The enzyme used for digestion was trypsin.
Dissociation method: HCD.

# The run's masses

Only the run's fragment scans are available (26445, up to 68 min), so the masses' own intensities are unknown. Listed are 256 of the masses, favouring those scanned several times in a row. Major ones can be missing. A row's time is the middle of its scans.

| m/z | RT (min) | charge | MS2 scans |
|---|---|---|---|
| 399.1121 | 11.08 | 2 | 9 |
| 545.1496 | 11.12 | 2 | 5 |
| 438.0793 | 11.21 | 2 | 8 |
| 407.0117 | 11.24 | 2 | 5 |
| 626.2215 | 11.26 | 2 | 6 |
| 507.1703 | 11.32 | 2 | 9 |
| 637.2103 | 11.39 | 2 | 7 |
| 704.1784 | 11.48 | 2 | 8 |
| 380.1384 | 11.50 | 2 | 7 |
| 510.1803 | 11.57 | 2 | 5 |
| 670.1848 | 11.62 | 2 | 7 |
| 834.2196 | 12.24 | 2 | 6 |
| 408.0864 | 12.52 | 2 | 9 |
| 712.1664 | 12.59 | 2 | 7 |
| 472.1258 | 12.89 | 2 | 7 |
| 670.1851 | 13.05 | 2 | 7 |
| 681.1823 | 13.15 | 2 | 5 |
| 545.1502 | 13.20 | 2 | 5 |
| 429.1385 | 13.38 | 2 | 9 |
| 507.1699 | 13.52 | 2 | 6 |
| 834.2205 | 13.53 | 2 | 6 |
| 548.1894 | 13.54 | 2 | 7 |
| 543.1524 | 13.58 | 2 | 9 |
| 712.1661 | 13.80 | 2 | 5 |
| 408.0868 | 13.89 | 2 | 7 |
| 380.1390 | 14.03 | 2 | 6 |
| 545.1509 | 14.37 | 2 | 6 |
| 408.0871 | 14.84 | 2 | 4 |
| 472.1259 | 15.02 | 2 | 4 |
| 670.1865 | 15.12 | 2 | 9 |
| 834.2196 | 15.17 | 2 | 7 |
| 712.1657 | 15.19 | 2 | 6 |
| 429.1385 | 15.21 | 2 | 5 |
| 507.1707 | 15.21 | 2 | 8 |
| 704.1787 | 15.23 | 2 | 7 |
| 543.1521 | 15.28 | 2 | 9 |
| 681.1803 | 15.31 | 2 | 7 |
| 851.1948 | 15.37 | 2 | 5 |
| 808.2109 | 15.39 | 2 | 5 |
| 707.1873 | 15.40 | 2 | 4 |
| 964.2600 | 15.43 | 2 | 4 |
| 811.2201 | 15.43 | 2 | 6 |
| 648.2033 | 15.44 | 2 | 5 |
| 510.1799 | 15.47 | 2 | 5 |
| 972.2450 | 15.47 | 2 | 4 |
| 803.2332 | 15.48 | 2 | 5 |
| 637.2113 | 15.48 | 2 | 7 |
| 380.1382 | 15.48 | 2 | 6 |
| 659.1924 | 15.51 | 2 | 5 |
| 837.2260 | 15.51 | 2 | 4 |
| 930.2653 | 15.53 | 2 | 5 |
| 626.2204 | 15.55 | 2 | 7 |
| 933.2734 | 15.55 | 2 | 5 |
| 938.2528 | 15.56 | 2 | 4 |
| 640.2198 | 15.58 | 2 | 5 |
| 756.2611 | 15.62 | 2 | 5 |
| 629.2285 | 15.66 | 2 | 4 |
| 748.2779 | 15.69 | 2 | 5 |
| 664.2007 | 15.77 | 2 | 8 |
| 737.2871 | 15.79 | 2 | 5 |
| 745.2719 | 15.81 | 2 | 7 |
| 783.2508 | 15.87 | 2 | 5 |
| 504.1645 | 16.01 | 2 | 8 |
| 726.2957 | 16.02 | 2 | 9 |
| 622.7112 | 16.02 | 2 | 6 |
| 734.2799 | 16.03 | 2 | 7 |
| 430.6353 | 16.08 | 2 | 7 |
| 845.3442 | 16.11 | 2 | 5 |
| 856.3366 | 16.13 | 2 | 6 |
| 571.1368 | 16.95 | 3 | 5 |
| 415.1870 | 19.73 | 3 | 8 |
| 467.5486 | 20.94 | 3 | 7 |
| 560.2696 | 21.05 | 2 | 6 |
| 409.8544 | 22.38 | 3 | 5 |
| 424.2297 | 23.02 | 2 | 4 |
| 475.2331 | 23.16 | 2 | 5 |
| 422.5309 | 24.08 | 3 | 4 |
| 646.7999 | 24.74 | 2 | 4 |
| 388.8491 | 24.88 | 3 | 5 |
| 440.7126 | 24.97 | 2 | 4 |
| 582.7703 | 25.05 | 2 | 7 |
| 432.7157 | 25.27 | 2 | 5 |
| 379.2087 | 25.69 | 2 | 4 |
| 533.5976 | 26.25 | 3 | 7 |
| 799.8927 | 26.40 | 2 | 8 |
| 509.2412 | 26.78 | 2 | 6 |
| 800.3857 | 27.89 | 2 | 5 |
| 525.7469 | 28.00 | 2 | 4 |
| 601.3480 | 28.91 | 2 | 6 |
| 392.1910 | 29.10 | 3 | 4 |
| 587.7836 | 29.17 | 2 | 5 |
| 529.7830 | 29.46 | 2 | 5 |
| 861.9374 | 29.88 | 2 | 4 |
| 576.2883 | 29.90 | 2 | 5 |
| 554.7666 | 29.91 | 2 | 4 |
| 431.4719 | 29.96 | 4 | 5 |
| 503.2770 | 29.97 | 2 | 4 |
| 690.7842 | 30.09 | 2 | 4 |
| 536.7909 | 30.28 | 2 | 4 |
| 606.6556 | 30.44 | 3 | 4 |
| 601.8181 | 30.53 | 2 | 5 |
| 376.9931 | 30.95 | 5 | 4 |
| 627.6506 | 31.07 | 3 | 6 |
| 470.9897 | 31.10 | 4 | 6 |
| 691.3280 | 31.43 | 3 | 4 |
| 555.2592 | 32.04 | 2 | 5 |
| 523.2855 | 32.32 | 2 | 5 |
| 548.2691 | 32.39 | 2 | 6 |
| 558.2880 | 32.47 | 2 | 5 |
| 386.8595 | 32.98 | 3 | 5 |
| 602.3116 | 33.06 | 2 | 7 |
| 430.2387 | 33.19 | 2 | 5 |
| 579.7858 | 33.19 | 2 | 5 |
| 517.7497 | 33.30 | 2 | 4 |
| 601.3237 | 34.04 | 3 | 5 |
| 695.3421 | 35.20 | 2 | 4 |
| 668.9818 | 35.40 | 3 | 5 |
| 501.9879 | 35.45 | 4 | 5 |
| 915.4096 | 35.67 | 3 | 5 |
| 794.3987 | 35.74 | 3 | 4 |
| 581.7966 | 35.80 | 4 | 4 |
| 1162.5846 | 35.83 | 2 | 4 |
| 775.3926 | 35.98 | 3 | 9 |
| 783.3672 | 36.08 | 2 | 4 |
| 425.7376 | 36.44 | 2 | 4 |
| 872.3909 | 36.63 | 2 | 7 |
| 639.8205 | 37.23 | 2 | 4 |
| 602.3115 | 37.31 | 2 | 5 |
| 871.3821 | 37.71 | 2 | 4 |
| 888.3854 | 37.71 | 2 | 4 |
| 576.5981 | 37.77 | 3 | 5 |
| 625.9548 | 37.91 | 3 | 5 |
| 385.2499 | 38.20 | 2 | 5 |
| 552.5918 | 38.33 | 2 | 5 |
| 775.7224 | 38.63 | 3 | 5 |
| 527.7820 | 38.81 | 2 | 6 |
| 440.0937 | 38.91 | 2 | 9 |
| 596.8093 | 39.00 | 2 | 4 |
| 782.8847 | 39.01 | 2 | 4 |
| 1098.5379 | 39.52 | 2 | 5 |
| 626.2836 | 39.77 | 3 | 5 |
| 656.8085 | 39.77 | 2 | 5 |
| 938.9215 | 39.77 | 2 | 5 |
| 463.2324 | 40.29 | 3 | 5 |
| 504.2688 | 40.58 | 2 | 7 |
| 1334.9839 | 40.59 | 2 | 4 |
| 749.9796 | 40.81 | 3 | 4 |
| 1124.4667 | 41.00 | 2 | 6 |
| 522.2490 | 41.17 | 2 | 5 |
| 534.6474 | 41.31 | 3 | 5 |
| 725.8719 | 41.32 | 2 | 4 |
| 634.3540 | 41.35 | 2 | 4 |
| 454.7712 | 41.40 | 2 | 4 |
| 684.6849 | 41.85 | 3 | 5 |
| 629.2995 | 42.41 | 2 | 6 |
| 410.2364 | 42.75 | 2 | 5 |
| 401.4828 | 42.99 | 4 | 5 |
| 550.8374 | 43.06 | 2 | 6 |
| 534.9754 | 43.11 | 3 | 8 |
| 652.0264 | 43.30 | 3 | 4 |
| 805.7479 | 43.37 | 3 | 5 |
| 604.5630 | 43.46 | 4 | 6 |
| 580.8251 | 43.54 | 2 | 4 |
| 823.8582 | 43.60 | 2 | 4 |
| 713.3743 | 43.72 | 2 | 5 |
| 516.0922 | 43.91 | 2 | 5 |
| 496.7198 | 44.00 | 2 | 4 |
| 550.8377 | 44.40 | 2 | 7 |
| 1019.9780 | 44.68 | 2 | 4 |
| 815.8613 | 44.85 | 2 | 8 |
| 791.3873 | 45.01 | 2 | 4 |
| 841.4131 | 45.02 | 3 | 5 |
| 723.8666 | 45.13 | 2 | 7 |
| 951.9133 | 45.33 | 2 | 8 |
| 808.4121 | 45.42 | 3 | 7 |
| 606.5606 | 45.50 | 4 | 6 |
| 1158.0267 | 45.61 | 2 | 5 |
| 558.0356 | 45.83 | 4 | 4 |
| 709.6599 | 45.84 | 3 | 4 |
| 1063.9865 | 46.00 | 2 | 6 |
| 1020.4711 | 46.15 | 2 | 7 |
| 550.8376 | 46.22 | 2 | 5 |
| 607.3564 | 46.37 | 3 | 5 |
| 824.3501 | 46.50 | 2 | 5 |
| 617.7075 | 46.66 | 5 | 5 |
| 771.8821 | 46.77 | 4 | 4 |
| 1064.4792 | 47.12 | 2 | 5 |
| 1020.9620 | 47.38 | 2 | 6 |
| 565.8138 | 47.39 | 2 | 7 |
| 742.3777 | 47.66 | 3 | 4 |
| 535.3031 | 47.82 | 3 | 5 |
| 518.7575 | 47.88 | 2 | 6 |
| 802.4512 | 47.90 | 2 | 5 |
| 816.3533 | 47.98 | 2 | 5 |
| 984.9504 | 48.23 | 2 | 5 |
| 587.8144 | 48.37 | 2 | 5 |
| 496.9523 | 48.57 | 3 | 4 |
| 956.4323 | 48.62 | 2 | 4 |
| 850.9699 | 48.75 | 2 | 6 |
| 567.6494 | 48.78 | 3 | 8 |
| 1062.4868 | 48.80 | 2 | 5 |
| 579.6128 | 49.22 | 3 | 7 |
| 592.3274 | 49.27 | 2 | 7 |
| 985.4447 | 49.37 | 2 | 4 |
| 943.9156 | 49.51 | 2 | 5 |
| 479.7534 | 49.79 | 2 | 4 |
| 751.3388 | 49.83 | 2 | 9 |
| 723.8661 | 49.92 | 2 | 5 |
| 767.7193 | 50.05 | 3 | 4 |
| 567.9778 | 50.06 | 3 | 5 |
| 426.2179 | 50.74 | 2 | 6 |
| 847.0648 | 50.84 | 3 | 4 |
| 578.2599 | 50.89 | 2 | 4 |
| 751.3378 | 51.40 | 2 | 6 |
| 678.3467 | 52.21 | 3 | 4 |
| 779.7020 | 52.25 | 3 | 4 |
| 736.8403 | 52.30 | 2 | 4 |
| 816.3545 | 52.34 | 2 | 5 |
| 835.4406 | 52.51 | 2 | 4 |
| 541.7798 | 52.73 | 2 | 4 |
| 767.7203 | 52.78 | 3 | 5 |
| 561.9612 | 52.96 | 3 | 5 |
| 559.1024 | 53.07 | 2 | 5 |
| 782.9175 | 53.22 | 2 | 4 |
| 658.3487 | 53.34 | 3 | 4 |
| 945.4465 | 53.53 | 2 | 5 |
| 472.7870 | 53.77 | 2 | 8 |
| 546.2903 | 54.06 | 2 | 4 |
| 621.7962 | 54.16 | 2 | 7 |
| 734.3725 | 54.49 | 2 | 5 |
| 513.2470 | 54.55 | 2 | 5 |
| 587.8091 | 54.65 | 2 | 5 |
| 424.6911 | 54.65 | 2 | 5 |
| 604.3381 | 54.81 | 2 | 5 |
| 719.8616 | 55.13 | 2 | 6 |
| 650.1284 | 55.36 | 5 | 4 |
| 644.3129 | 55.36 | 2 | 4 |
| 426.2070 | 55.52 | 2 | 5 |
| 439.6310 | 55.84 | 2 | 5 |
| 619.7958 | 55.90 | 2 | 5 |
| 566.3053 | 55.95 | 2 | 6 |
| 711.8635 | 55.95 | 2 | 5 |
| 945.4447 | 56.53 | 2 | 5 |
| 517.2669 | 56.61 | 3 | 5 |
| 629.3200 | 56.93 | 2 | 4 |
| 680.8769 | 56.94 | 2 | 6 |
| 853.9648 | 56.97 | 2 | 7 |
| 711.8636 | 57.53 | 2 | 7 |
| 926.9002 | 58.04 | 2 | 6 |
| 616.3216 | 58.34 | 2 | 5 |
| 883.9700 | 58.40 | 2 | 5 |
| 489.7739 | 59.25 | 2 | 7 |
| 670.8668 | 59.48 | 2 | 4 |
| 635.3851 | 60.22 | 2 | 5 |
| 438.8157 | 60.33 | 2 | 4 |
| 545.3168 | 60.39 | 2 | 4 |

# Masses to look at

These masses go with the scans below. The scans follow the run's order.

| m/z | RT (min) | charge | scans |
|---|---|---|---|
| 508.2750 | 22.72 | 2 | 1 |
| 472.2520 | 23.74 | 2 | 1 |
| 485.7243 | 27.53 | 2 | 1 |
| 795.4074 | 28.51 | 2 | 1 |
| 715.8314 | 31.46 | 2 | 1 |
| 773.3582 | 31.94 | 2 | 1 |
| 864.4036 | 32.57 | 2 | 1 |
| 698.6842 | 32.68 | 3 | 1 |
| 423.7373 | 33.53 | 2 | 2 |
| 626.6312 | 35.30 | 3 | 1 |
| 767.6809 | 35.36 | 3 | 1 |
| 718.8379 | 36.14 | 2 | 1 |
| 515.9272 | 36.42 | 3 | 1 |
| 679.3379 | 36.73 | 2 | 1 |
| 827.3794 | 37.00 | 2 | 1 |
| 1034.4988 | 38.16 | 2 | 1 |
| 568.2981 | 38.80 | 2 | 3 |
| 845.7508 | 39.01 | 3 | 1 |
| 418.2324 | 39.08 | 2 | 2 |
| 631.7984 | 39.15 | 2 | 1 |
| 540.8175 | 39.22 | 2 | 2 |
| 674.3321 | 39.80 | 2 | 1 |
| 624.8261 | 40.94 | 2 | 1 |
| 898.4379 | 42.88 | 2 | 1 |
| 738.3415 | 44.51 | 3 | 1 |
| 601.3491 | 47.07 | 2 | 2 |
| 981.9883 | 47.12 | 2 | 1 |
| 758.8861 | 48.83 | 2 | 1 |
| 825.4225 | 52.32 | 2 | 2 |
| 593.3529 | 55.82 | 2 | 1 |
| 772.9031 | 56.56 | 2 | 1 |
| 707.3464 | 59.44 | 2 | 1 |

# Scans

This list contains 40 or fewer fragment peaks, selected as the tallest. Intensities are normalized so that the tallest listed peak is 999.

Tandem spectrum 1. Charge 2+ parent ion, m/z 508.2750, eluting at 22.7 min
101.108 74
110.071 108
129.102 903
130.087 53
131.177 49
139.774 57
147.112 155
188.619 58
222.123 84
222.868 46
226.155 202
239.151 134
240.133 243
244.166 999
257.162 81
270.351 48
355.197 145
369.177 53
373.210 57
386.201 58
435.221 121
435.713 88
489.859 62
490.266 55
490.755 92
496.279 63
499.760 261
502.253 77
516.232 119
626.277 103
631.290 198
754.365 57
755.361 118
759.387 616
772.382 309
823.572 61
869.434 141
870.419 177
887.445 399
Fragment matches:
  147.112 y1
  244.166 y2
  373.210 y3
  502.253 y4
  631.290 y5
  759.387 y6
  887.445 y7
  257.162 b2
  772.382 b6
  869.434 b7
  435.221 b7++
  129.102 y1-H2O
  130.087 y1-NH3
  226.155 y2-H2O
  355.197 y3-H2O
  870.419 y7-NH3
  435.713 y7-NH3++
  239.151 b2-H2O
  240.133 b2-NH3
  754.365 b6-H2O
  755.361 b6-NH3
  101.108 a1
  499.760 precursor-NH3++
  386.201 int(QKE)
  516.232 int(KEEE)
What it could be:
1) KQKEEEPK 99%

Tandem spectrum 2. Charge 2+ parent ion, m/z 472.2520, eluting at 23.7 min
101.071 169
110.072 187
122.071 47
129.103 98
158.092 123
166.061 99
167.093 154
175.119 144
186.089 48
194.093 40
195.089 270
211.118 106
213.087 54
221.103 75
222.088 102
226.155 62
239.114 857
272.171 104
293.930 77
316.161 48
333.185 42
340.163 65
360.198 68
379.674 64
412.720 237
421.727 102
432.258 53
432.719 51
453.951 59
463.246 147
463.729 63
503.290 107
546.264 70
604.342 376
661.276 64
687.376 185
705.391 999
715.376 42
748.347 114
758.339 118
Fragment matches:
  175.119 y1
  333.185 y3
  432.258 y4
  503.290 y5
  604.342 y6
  705.391 y7
  421.727 y8++
  239.114 b2
  340.163 b3
  158.092 y1-NH3
  316.161 y3-NH3
  687.376 y7-H2O
  412.720 y8-H2O++
  221.103 b2-H2O
  211.118 a2
  463.246 precursor-H2O++
  110.072 imm. H
What it could be:
1) THTTAVSAR 99%

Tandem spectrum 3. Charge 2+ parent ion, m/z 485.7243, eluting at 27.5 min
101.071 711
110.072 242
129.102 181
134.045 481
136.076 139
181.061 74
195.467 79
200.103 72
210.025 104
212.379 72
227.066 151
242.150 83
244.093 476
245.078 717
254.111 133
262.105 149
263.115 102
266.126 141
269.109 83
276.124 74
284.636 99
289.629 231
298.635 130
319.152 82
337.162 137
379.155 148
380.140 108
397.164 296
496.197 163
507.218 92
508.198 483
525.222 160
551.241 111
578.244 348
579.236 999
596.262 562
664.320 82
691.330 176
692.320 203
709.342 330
Fragment matches:
  134.045 y1
  262.105 y2
  397.164 b3
  525.222 b4
  263.115 b4++
  596.262 b5
  298.635 b5++
  709.342 b6
  244.093 y2-H2O
  245.078 y2-NH3
  379.155 b3-H2O
  380.140 b3-NH3
  507.218 b4-H2O
  508.198 b4-NH3
  254.111 b4-H2O++
  578.244 b5-H2O
  579.236 b5-NH3
  289.629 b5-H2O++
  691.330 b6-H2O
  692.320 b6-NH3
  101.071 a1
  200.103 int(QA)
  242.150 int(LQ)
  266.126 int(HQ)
  269.109 int(MH)
  337.162 int(HQA)
  110.072 imm. H
What it could be:
1) QMHQALQD 98%

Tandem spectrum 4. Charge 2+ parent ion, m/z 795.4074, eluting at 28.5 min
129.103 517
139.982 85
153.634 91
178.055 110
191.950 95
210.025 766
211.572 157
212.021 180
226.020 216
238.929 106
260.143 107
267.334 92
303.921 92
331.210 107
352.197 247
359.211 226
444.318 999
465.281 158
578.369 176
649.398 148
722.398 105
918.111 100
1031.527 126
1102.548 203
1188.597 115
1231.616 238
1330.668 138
Fragment matches:
  331.210 y3
  1031.527 y9
  1102.548 y10
  1231.616 y11
  1330.668 y12
  260.143 b2
  359.211 b3
What it could be:
1) MKVEAAEQNTR[Deamidated]GVR 85%

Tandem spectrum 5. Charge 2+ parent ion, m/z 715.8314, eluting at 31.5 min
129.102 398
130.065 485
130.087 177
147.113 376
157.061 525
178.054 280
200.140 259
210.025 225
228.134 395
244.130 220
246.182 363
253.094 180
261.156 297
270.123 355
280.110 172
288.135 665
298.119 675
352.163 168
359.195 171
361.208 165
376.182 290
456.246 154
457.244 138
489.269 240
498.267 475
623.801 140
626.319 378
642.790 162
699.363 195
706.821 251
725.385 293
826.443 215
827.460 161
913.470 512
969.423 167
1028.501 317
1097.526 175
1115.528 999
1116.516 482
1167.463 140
Fragment matches:
  147.113 y1
  246.182 y2
  361.208 y3
  498.267 y4
  626.319 y5
  725.385 y6
  826.443 y7
  913.470 y8
  457.244 y8++
  1028.501 y9
  1115.528 y10
  642.790 b11++
  129.102 y1-H2O
  130.087 y1-NH3
  1097.526 y10-H2O
  298.119 b2-H2O
  1167.463 b10-H2O
  288.135 a2
  706.821 precursor-H2O++
  200.140 int(VQ-CO)
  228.134 int(VQ)
  253.094 int(HD)
  352.163 int(HDV)
What it could be:
1) EWSDSTVQHDVK 99%

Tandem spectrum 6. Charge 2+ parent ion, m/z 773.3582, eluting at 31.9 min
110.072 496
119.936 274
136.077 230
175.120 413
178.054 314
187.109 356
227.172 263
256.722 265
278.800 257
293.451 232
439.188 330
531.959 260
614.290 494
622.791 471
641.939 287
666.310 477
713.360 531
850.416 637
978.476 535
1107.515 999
Fragment matches:
  175.120 y1
  614.290 y4
  713.360 y5
  850.416 y6
  978.476 y7
  1107.515 y8
  622.791 y9++
  666.310 y10++
  439.188 b4
  187.109 a2
  110.072 imm. H
  136.077 imm. Y
What it could be:
1) DVSHEQHVEFYR 99%

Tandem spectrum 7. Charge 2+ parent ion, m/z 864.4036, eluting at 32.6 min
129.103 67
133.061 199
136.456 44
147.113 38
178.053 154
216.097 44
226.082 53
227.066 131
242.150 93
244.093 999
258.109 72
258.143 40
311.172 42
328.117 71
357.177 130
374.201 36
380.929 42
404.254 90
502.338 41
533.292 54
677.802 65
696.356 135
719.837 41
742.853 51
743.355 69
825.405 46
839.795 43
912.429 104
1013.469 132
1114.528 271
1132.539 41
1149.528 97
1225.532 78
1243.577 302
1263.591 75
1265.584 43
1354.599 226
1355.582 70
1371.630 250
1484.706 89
Fragment matches:
  147.113 y1
  404.254 y3
  533.292 y4
  696.356 y5
  825.405 y6
  912.429 y7
  1013.469 y8
  1114.528 y9
  1243.577 y10
  1371.630 y11
  1484.706 y12
  742.853 y12++
  244.093 b2
  357.177 b3
  129.103 y1-H2O
  258.143 y2-H2O
  1354.599 y11-NH3
  677.802 y11-NH3++
  226.082 b2-H2O
  227.066 b2-NH3
  216.097 a2
  242.150 int(QI)
  258.109 int(QE)
  743.355 y12++ iso1
What it could be:
1) DQIQETTSEYEKEK 99%

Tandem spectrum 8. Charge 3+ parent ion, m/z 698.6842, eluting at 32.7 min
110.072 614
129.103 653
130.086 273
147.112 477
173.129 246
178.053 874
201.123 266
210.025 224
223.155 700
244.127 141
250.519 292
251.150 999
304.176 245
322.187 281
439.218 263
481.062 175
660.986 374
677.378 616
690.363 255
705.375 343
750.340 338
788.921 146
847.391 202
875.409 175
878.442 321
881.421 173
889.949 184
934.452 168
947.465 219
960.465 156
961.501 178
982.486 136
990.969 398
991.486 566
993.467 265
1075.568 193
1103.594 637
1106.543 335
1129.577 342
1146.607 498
Fragment matches:
  147.112 y1
  750.340 y6
  878.442 y7
  993.467 y8
  1106.543 y9
  788.921 y13++
  889.949 y15++
  947.465 y16++
  990.969 y17++
  660.986 y17+++
  201.123 b2
  875.409 b8
  129.103 y1-H2O
  130.086 y1-NH3
  173.129 a2
What it could be:
1) ISDSDKQTILDKC[Carbamidomethyl]NDTIK 99%

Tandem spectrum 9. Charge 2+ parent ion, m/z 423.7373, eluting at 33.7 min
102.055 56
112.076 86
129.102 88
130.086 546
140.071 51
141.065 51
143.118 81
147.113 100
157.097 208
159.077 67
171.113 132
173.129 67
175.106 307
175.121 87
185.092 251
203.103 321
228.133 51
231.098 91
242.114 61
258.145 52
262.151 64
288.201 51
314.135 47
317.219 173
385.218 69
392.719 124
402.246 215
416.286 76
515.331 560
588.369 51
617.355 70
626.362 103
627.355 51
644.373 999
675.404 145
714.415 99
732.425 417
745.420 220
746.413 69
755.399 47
Fragment matches:
  175.121 y1
  288.201 y2
  402.246 y3
  515.331 y4
  644.373 y5
  745.420 y6
  203.103 b2
  385.218 y3-NH3
  626.362 y5-H2O
  185.092 b2-H2O
  314.135 b3-H2O
  175.106 a2
  228.133 int(LN)
  231.098 int(TE)
  102.055 imm. E
What it could be:
1) TTELNLR 99%
Likely interfering peptide: LGSATVGLK/2 at m/z 423.26, with y1 147.113, b2 171.113, b3 258.145, y3 317.219, y4 416.286, y6 588.369, y7 675.404, y8 732.425

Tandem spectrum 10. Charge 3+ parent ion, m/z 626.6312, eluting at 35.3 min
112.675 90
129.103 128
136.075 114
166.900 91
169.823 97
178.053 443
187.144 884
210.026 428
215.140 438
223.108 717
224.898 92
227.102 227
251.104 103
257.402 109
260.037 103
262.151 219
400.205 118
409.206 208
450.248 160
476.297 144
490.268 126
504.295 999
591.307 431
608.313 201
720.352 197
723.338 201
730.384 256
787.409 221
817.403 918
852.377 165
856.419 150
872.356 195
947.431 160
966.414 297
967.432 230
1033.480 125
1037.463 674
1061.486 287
Fragment matches:
  262.151 y2
  490.268 y4
  591.307 y5
  720.352 y6
  817.403 y7
  409.206 y7++
  504.295 b4
  730.384 b6
  787.409 b7
  947.431 b8
  1061.486 b9
  852.377 b15++
  400.205 y7-H2O++
  476.297 a4
  227.102 int(PE)
  136.075 imm. Y
What it could be:
1) RYALPEGC[Carbamidomethyl]NPETVESR 99%

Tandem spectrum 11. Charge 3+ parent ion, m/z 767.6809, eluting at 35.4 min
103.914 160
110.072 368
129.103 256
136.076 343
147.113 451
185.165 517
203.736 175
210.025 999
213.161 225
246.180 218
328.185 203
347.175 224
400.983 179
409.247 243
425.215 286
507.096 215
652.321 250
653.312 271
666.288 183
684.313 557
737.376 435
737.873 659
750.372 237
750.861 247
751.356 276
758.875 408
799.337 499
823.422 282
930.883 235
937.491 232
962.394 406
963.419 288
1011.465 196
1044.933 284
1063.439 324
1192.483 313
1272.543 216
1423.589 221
Fragment matches:
  425.215 y3
  684.313 y5
  799.337 y6
  962.394 y7
  1063.439 y8
  1192.483 y9
  930.883 y14++
  1044.933 y16++
  213.161 b2
  328.185 b3
  185.165 a2
  110.072 imm. H
  136.076 imm. Y
What it could be:
1) IVDLHC[Carbamidomethyl]NKEETYDC[Carbamidomethyl]VYSR 99%

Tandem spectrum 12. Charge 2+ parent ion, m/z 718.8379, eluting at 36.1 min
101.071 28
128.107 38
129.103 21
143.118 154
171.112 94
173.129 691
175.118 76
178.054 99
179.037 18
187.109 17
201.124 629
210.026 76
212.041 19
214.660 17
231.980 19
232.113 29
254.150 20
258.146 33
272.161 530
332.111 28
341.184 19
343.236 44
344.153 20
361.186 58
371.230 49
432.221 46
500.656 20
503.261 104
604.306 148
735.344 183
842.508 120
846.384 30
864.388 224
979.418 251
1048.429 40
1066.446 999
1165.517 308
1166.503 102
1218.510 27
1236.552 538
Fragment matches:
  175.118 y1
  361.186 y3
  432.221 y4
  503.261 y5
  604.306 y6
  735.344 y7
  864.388 y8
  979.418 y9
  1066.446 y10
  1165.517 y11
  1236.552 y12
  201.124 b2
  272.161 b3
  371.230 b4
  344.153 y3-NH3
  846.384 y8-H2O
  1048.429 y10-H2O
  254.150 b3-H2O
  173.129 a2
  343.236 a4
  143.118 int(VA-CO)
  171.112 int(VA)
  187.109 int(VS)
  258.146 int(AVS)
  332.111 int(SDE)
What it could be:
1) TVAVSDEMTAAGER 99%

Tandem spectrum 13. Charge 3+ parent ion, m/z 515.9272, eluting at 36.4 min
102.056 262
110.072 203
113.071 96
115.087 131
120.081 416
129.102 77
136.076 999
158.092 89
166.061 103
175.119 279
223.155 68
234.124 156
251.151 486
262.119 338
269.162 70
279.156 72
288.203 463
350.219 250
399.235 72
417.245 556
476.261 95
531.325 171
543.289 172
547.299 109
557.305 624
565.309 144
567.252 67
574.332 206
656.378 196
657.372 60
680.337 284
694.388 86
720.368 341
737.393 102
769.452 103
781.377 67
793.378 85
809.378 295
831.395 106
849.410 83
Fragment matches:
  175.119 y1
  288.203 y2
  417.245 y3
  251.151 b2
  350.219 b3
  565.309 b6
  680.337 b7
  809.378 b8
  158.092 y1-NH3
  399.235 y3-H2O
  476.261 b5-H2O
  547.299 b6-H2O
  223.155 a2
  102.056 imm. E
  110.072 imm. H
  136.076 imm. Y
What it could be:
1) LHVGSADEYRELR isolated at M+1 90%

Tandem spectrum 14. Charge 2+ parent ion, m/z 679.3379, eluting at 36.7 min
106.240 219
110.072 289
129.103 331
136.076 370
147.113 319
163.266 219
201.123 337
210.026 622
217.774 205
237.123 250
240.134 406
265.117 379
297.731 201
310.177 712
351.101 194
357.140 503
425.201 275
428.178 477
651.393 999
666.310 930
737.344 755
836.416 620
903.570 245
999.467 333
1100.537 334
Fragment matches:
  147.113 y1
  310.177 y2
  425.201 y3
  666.310 y6
  737.344 y7
  836.416 y8
  999.467 y9
  1100.537 y10
  129.103 y1-H2O
  240.134 b3-H2O
  201.123 int(TV)
  237.123 int(TY-CO)
  265.117 int(TY)
  357.140 int(PSGN[Deamidated])
  136.076 imm. Y
What it could be:
1) GTVTYVAPSGN[Deamidated]YK 98%

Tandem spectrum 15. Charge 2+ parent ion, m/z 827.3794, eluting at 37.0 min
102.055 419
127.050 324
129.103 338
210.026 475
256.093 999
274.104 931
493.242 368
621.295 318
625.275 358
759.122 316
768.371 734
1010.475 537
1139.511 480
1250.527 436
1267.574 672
Fragment matches:
  493.242 y4
  621.295 y5
  768.371 y6
  1010.475 y8
  1139.511 y9
  1267.574 y10
  274.104 b3
  129.103 y1-H2O
  1250.527 y10-NH3
  625.275 y10-H2O++
  127.050 b2-H2O
  256.093 b3-H2O
  102.055 imm. E
What it could be:
1) GSEIQENQFQQMSK 99%

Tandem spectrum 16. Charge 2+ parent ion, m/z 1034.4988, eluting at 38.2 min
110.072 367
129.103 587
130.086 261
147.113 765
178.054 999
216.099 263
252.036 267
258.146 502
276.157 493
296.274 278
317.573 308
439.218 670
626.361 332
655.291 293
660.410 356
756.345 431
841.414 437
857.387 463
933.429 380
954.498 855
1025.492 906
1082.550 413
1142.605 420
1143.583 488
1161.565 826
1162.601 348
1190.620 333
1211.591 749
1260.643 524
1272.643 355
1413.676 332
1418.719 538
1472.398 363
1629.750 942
Fragment matches:
  147.113 y1
  276.157 y2
  439.218 y3
  655.291 y5
  756.345 y6
  857.387 y7
  841.414 b7
  954.498 b8
  1082.550 b9
  1211.591 b10
  1413.676 b12
  1629.750 b14
  129.103 y1-H2O
  130.086 y1-NH3
  258.146 y2-H2O
  1025.492 precursor-H2O++
What it could be:
1) AEQIRDQIQETTSEYEK 99%

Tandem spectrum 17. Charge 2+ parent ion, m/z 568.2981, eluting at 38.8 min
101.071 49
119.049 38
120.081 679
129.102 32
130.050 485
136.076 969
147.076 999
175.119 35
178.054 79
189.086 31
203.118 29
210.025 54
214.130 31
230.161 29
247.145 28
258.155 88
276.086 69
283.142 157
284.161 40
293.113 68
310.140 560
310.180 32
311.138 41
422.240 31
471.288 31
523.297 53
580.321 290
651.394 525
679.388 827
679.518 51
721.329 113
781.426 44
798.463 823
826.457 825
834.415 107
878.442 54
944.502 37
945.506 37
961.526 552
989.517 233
Fragment matches:
  147.076 y1
  310.140 y2
  878.442 y8
  258.155 b2
  523.297 b5
  580.321 b6
  679.388 b7
  826.457 b8
  989.517 b9
  130.050 y1-NH3
  293.113 y2-NH3
  230.161 a2
  651.394 a7
  798.463 a8
  961.526 a9
  247.145 int(VF)
  283.142 int(FY-CO)
  311.138 int(FY)
  422.240 int(PPAGV)
  101.071 imm. Q
  120.081 imm. F
  136.076 imm. Y
What it could be:
1) RTPPAGVFYQ 99%

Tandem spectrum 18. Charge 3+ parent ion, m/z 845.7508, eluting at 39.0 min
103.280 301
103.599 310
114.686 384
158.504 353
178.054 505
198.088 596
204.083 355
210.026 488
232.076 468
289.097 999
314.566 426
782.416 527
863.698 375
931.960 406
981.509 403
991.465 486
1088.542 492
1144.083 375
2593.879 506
Fragment matches:
  991.465 y10
  931.960 y17++
  981.509 y18++
  1088.542 y20++
  232.076 b2
  289.097 b3
  1144.083 y22-NH3++
  204.083 a2
What it could be:
1) AC[Carbamidomethyl]GATIVNR[Deamidated]TEELKESDVGTQAGK 80%
2) AC[Carbamidomethyl]GATIVN[Deamidated]RTEELKESDVGTQAGK 10%
The site of the modification is ambiguous.

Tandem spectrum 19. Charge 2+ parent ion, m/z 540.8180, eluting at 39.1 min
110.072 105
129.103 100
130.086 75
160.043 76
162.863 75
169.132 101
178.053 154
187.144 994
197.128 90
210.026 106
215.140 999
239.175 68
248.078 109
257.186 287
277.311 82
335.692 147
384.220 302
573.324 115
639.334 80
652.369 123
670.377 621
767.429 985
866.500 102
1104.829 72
Fragment matches:
  573.324 y5
  670.377 y6
  335.692 y6++
  767.429 y7
  384.220 y7++
  866.500 y8
  215.140 b2
  129.103 y1-H2O
  130.086 y1-NH3
  652.369 y6-H2O
  197.128 b2-H2O
  187.144 a2
What it could be:
1) TIVPPPESLK 90%

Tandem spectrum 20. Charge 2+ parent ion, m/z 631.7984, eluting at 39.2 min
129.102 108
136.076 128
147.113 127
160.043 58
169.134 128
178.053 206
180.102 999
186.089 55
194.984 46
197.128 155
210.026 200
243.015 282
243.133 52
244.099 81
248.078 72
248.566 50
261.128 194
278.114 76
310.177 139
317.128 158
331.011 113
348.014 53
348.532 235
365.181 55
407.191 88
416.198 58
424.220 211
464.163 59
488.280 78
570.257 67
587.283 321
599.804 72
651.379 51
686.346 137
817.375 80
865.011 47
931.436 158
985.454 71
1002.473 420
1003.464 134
Fragment matches:
  147.113 y1
  310.177 y2
  424.220 y3
  587.283 y4
  686.346 y5
  931.436 y7
  1002.473 y8
  261.128 b2
  129.102 y1-H2O
  407.191 y3-NH3
  570.257 y4-NH3
  985.454 y8-NH3
  197.128 b2-CH4SO
  599.804 precursor-CH4SO++
  317.128 int(ANM)
  416.198 int(ANMV)
  464.163 int(M[Oxidation]ANM)
  136.076 imm. Y
What it could be:
1) LM[Oxidation]ANMVYNYK 99%

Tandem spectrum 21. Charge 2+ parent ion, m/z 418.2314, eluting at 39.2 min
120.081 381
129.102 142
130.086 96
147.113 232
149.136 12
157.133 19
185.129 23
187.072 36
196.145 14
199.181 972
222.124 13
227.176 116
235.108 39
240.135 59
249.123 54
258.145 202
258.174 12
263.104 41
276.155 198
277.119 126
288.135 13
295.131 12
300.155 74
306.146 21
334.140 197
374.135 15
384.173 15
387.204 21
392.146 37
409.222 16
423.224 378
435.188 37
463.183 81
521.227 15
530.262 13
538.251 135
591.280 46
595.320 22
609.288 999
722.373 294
Fragment matches:
  147.113 y1
  276.155 y2
  423.224 y3
  538.251 y4
  609.288 y5
  722.373 y6
  227.176 b2
  129.102 y1-H2O
  130.086 y1-NH3
  258.145 y2-H2O
  521.227 y4-NH3
  591.280 y5-H2O
  199.181 a2
  409.222 precursor-H2O++
  157.133 int(IA-CO)
  185.129 int(IA)
  187.072 int(AD)
  235.108 int(DF-CO)
  249.123 int(FE-CO)
  263.104 int(DF)
  277.119 int(FE)
  300.155 int(IAD)
  334.140 int(ADF)
  374.135 int(DFE-H2O)
  392.146 int(DFE)
  463.183 int(ADFE)
  120.081 imm. F
What it could be:
1) LIADFEK 99%

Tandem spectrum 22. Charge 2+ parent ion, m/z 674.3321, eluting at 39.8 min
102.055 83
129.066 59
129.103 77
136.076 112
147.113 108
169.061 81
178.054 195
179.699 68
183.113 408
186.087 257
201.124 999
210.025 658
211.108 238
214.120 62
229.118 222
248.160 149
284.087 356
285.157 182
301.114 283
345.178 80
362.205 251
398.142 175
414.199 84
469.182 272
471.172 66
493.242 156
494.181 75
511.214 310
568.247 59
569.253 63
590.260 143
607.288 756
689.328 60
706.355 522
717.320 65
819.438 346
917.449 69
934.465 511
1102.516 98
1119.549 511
Fragment matches:
  147.113 y1
  248.160 y2
  362.205 y3
  493.242 y4
  607.288 y5
  706.355 y6
  819.438 y7
  934.465 y8
  1119.549 y10
  229.118 b2
  414.199 b4
  129.103 y1-H2O
  345.178 y3-NH3
  590.260 y5-NH3
  689.328 y6-NH3
  917.449 y8-NH3
  1102.516 y10-NH3
  211.108 b2-H2O
  511.214 b5-H2O
  102.055 a1
  201.124 a2
  186.087 int(GQ)
  214.120 int(VN)
  285.157 int(VGQ)
  301.114 int(GQD)
What it could be:
1) EVGQDLVNMNTK 99%

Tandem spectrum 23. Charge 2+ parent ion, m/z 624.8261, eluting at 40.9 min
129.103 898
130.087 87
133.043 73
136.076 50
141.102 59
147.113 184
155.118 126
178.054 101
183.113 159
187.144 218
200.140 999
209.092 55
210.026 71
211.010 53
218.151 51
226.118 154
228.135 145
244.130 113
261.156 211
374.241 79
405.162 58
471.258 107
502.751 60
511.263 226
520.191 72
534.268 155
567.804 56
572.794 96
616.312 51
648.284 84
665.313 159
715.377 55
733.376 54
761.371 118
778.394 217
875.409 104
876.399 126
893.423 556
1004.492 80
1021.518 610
Fragment matches:
  147.113 y1
  261.156 y2
  374.241 y3
  534.268 y4
  665.313 y5
  778.394 y6
  893.423 y7
  1021.518 y8
  511.263 y8++
  567.804 y9++
  228.135 b2
  471.258 b4
  715.377 b6
  875.409 b7
  129.103 y1-H2O
  130.087 y1-NH3
  244.130 y2-NH3
  648.284 y5-NH3
  761.371 y6-NH3
  876.399 y7-NH3
  1004.492 y8-NH3
  502.751 y8-NH3++
  200.140 a2
  616.312 precursor-NH3++
  405.162 int(LMC[Carbamidomethyl])
  520.191 int(DLMC[Carbamidomethyl])
  133.043 imm. C(cam)
What it could be:
1) NIKDLMC[Carbamidomethyl]LNK 99%

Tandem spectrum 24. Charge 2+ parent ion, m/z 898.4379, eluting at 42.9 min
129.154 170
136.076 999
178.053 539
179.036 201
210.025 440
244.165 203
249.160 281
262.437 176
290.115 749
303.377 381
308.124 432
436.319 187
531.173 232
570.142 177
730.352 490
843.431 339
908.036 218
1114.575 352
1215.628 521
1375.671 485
Fragment matches:
  244.165 y2
  730.352 y7
  843.431 y8
  1114.575 y11
  1215.628 y12
  1375.671 y13
  308.124 b3
  290.115 b3-H2O
  136.076 imm. Y
What it could be:
1) GSYIC[Carbamidomethyl]TGTLLNNGNSPK 90%

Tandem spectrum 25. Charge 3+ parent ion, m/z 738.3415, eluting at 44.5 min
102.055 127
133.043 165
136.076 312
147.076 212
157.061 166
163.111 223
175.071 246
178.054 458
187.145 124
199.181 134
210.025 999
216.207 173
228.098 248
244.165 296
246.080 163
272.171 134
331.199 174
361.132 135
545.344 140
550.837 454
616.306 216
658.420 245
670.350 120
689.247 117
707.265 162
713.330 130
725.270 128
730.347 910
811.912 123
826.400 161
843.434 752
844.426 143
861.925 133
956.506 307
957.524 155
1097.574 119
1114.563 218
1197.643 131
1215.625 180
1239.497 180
Compared with scan 24, the neutral mass is about 417.14 Da heavier. Shared peaks include that scan's y2, y7, y8 and y12. Moved by the same mass: that scan's b3 to 725.270 (b8 here).
Fragment matches:
  244.165 y2
  331.199 y3
  616.306 y6
  730.347 y7
  843.434 y8
  956.506 y9
  1215.625 y12
  826.400 y15++
  175.071 b2
  361.132 b4
  725.270 b8
  713.330 y7-NH3
  1097.574 y11-NH3
  1197.643 y12-H2O
  157.061 b2-H2O
  228.098 b3-H2O
  707.265 b8-H2O
  1239.497 b13-H2O
  147.076 a2
  133.043 imm. C(cam)
  136.076 imm. Y
What it could be:
1) SSADGGSYIC[Carbamidomethyl]TGTLLNNGNSPK 99%

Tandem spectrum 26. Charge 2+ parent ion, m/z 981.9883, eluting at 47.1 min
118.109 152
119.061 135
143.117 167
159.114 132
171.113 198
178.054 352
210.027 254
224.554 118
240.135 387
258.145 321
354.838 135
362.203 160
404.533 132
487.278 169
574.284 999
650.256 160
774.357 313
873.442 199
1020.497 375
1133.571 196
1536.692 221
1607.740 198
Fragment matches:
  362.203 y3
  574.284 y5
  774.357 y7
  873.442 y8
  1020.497 y9
  1133.571 y10
  171.113 b2
  258.145 b3
  240.135 b3-H2O
  143.117 a2
What it could be:
1) VASVAGDETIFVAEPDNTK 90%

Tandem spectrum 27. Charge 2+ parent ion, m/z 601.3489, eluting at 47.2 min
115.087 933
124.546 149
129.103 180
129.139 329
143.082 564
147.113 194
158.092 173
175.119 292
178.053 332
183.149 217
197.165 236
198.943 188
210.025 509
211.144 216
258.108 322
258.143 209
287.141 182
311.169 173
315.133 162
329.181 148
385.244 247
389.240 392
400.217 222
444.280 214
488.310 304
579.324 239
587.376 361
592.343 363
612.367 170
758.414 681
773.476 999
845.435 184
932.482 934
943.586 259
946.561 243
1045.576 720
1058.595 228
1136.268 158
Fragment matches:
  147.113 y1
  389.240 y3
  488.310 y4
  587.376 y5
  773.476 y7
  943.586 y9
  1058.595 y10
  143.082 b2
  258.108 b3
  315.133 b4
  129.103 y1-H2O
  258.143 y2-H2O
  115.087 a2
  385.244 int(SVVV)
What it could be:
1) AADGLSVVVLEK isolated at M+1 99%

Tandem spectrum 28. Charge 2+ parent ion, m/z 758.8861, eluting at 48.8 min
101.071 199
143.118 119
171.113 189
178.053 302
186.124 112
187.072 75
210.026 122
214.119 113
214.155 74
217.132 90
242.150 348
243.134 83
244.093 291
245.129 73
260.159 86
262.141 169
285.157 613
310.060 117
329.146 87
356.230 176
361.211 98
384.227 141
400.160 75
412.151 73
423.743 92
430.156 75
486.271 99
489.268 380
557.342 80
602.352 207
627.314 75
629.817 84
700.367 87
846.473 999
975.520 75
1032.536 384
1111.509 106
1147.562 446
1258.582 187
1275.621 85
Fragment matches:
  262.141 y2
  361.211 y3
  489.268 y5
  602.352 y6
  846.473 y8
  423.743 y8++
  975.520 y9
  1032.536 y10
  1147.562 y11
  1275.621 y12
  242.150 b3
  1258.582 y12-NH3
  101.071 a2
  214.155 a3
  143.118 int(GI-CO)
  171.113 int(GI)
  187.072 int(GE)
  217.132 int(PF-CO)
  244.093 int(QD)
  245.129 int(PF)
  430.156 int(QDGE)
  486.271 int(PFLGA)
What it could be:
1) AGIQDGEPFLGAVDK 99%

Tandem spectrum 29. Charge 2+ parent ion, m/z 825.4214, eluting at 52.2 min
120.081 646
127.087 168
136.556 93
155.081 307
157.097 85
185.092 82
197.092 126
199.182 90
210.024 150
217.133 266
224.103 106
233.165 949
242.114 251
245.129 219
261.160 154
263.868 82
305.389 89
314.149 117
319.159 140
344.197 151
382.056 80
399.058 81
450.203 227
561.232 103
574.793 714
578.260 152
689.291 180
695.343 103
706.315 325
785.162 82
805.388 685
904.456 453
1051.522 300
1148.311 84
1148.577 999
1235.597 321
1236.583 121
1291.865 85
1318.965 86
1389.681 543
Fragment matches:
  319.159 y3
  450.203 y4
  578.260 y5
  706.315 y6
  805.388 y7
  904.456 y8
  1051.522 y9
  1148.577 y10
  574.793 y10++
  1235.597 y11
  1389.681 y13
  695.343 y13++
  261.160 b2
  561.232 y5-NH3
  689.291 y6-NH3
  233.165 a2
  127.087 int(GP-CO)
  155.081 int(GP)
  157.097 int(PS-CO)
  185.092 int(PS)
  217.133 int(PF-CO)
  224.103 int(GPS-H2O)
  242.114 int(GPS)
  245.129 int(PF)
  344.197 int(PFV)
  120.081 imm. F
What it could be:
1) FIGPSPFVVQQMGDK 99%

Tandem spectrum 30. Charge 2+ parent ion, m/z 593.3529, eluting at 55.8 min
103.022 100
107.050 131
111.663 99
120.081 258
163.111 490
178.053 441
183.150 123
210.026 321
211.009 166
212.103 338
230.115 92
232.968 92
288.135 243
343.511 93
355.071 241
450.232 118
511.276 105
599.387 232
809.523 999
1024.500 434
Fragment matches:
  599.387 y5
  809.523 y7
  230.115 b3
  212.103 b3-H2O
  120.081 imm. F
What it could be:
1) GTAFPLPTILR 90%

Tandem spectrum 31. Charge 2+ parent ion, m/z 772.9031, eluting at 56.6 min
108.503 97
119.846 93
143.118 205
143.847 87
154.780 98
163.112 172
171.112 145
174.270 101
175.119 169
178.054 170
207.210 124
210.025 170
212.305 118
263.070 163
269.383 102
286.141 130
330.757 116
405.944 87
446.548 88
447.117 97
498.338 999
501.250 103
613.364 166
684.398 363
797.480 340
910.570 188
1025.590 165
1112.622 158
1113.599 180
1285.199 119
Fragment matches:
  175.119 y1
  498.338 y4
  613.364 y5
  684.398 y6
  797.480 y7
  910.570 y8
  1025.590 y9
  1112.622 y10
  171.112 b2
  286.141 b3
  143.118 a2
  263.070 int(DM[Oxidation])
What it could be:
1) GLDM[Oxidation]SDLLADPILR 99%

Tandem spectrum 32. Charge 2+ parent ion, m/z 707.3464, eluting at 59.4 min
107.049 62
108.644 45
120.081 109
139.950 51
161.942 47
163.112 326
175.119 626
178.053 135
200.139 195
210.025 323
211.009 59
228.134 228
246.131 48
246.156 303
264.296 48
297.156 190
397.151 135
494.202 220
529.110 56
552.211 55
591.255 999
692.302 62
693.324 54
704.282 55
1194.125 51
Fragment matches: nothing assigned
What it could be: no peptide assigned

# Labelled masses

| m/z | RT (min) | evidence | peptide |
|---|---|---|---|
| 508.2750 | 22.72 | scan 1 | KQKEEEPK |
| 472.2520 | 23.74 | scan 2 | THTTAVSAR |
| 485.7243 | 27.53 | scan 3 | QMHQALQD |
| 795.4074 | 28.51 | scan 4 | MKVEAAEQNTR[Deamidated]GVR |
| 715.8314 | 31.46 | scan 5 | EWSDSTVQHDVK |
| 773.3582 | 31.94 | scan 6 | DVSHEQHVEFYR |
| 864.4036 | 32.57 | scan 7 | DQIQETTSEYEKEK |
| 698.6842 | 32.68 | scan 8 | ISDSDKQTILDKC[Carbamidomethyl]NDTIK |
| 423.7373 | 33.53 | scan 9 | TTELNLR |
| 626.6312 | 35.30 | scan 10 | RYALPEGC[Carbamidomethyl]NPETVESR |
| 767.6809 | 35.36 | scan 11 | IVDLHC[Carbamidomethyl]NKEETYDC[Carbamidomethyl]VYSR |
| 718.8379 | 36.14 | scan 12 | TVAVSDEMTAAGER |
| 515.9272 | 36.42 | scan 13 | LHVGSADEYRELR isolated at M+1 |
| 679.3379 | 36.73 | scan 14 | GTVTYVAPSGN[Deamidated]YK |
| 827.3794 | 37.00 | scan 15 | GSEIQENQFQQMSK |
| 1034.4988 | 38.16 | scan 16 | AEQIRDQIQETTSEYEK |
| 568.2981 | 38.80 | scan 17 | RTPPAGVFYQ |
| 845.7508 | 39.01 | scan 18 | AC[Carbamidomethyl]GATIVNR[Deamidated]TEELKESDVGTQAGK (site uncertain) |
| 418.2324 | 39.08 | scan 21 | LIADFEK |
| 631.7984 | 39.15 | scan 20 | LM[Oxidation]ANMVYNYK |
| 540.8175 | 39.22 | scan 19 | TIVPPPESLK |
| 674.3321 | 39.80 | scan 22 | EVGQDLVNMNTK |
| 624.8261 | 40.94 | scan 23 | NIKDLMC[Carbamidomethyl]LNK |
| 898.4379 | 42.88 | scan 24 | GSYIC[Carbamidomethyl]TGTLLNNGNSPK |
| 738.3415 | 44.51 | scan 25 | SSADGGSYIC[Carbamidomethyl]TGTLLNNGNSPK |
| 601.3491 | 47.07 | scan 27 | AADGLSVVVLEK isolated at M+1 |
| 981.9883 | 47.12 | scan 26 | VASVAGDETIFVAEPDNTK |
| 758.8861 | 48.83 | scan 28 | AGIQDGEPFLGAVDK |
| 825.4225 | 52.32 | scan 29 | FIGPSPFVVQQMGDK |
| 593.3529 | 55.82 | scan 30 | GTAFPLPTILR |
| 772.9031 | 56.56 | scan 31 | GLDM[Oxidation]SDLLADPILR |
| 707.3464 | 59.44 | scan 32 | unknown |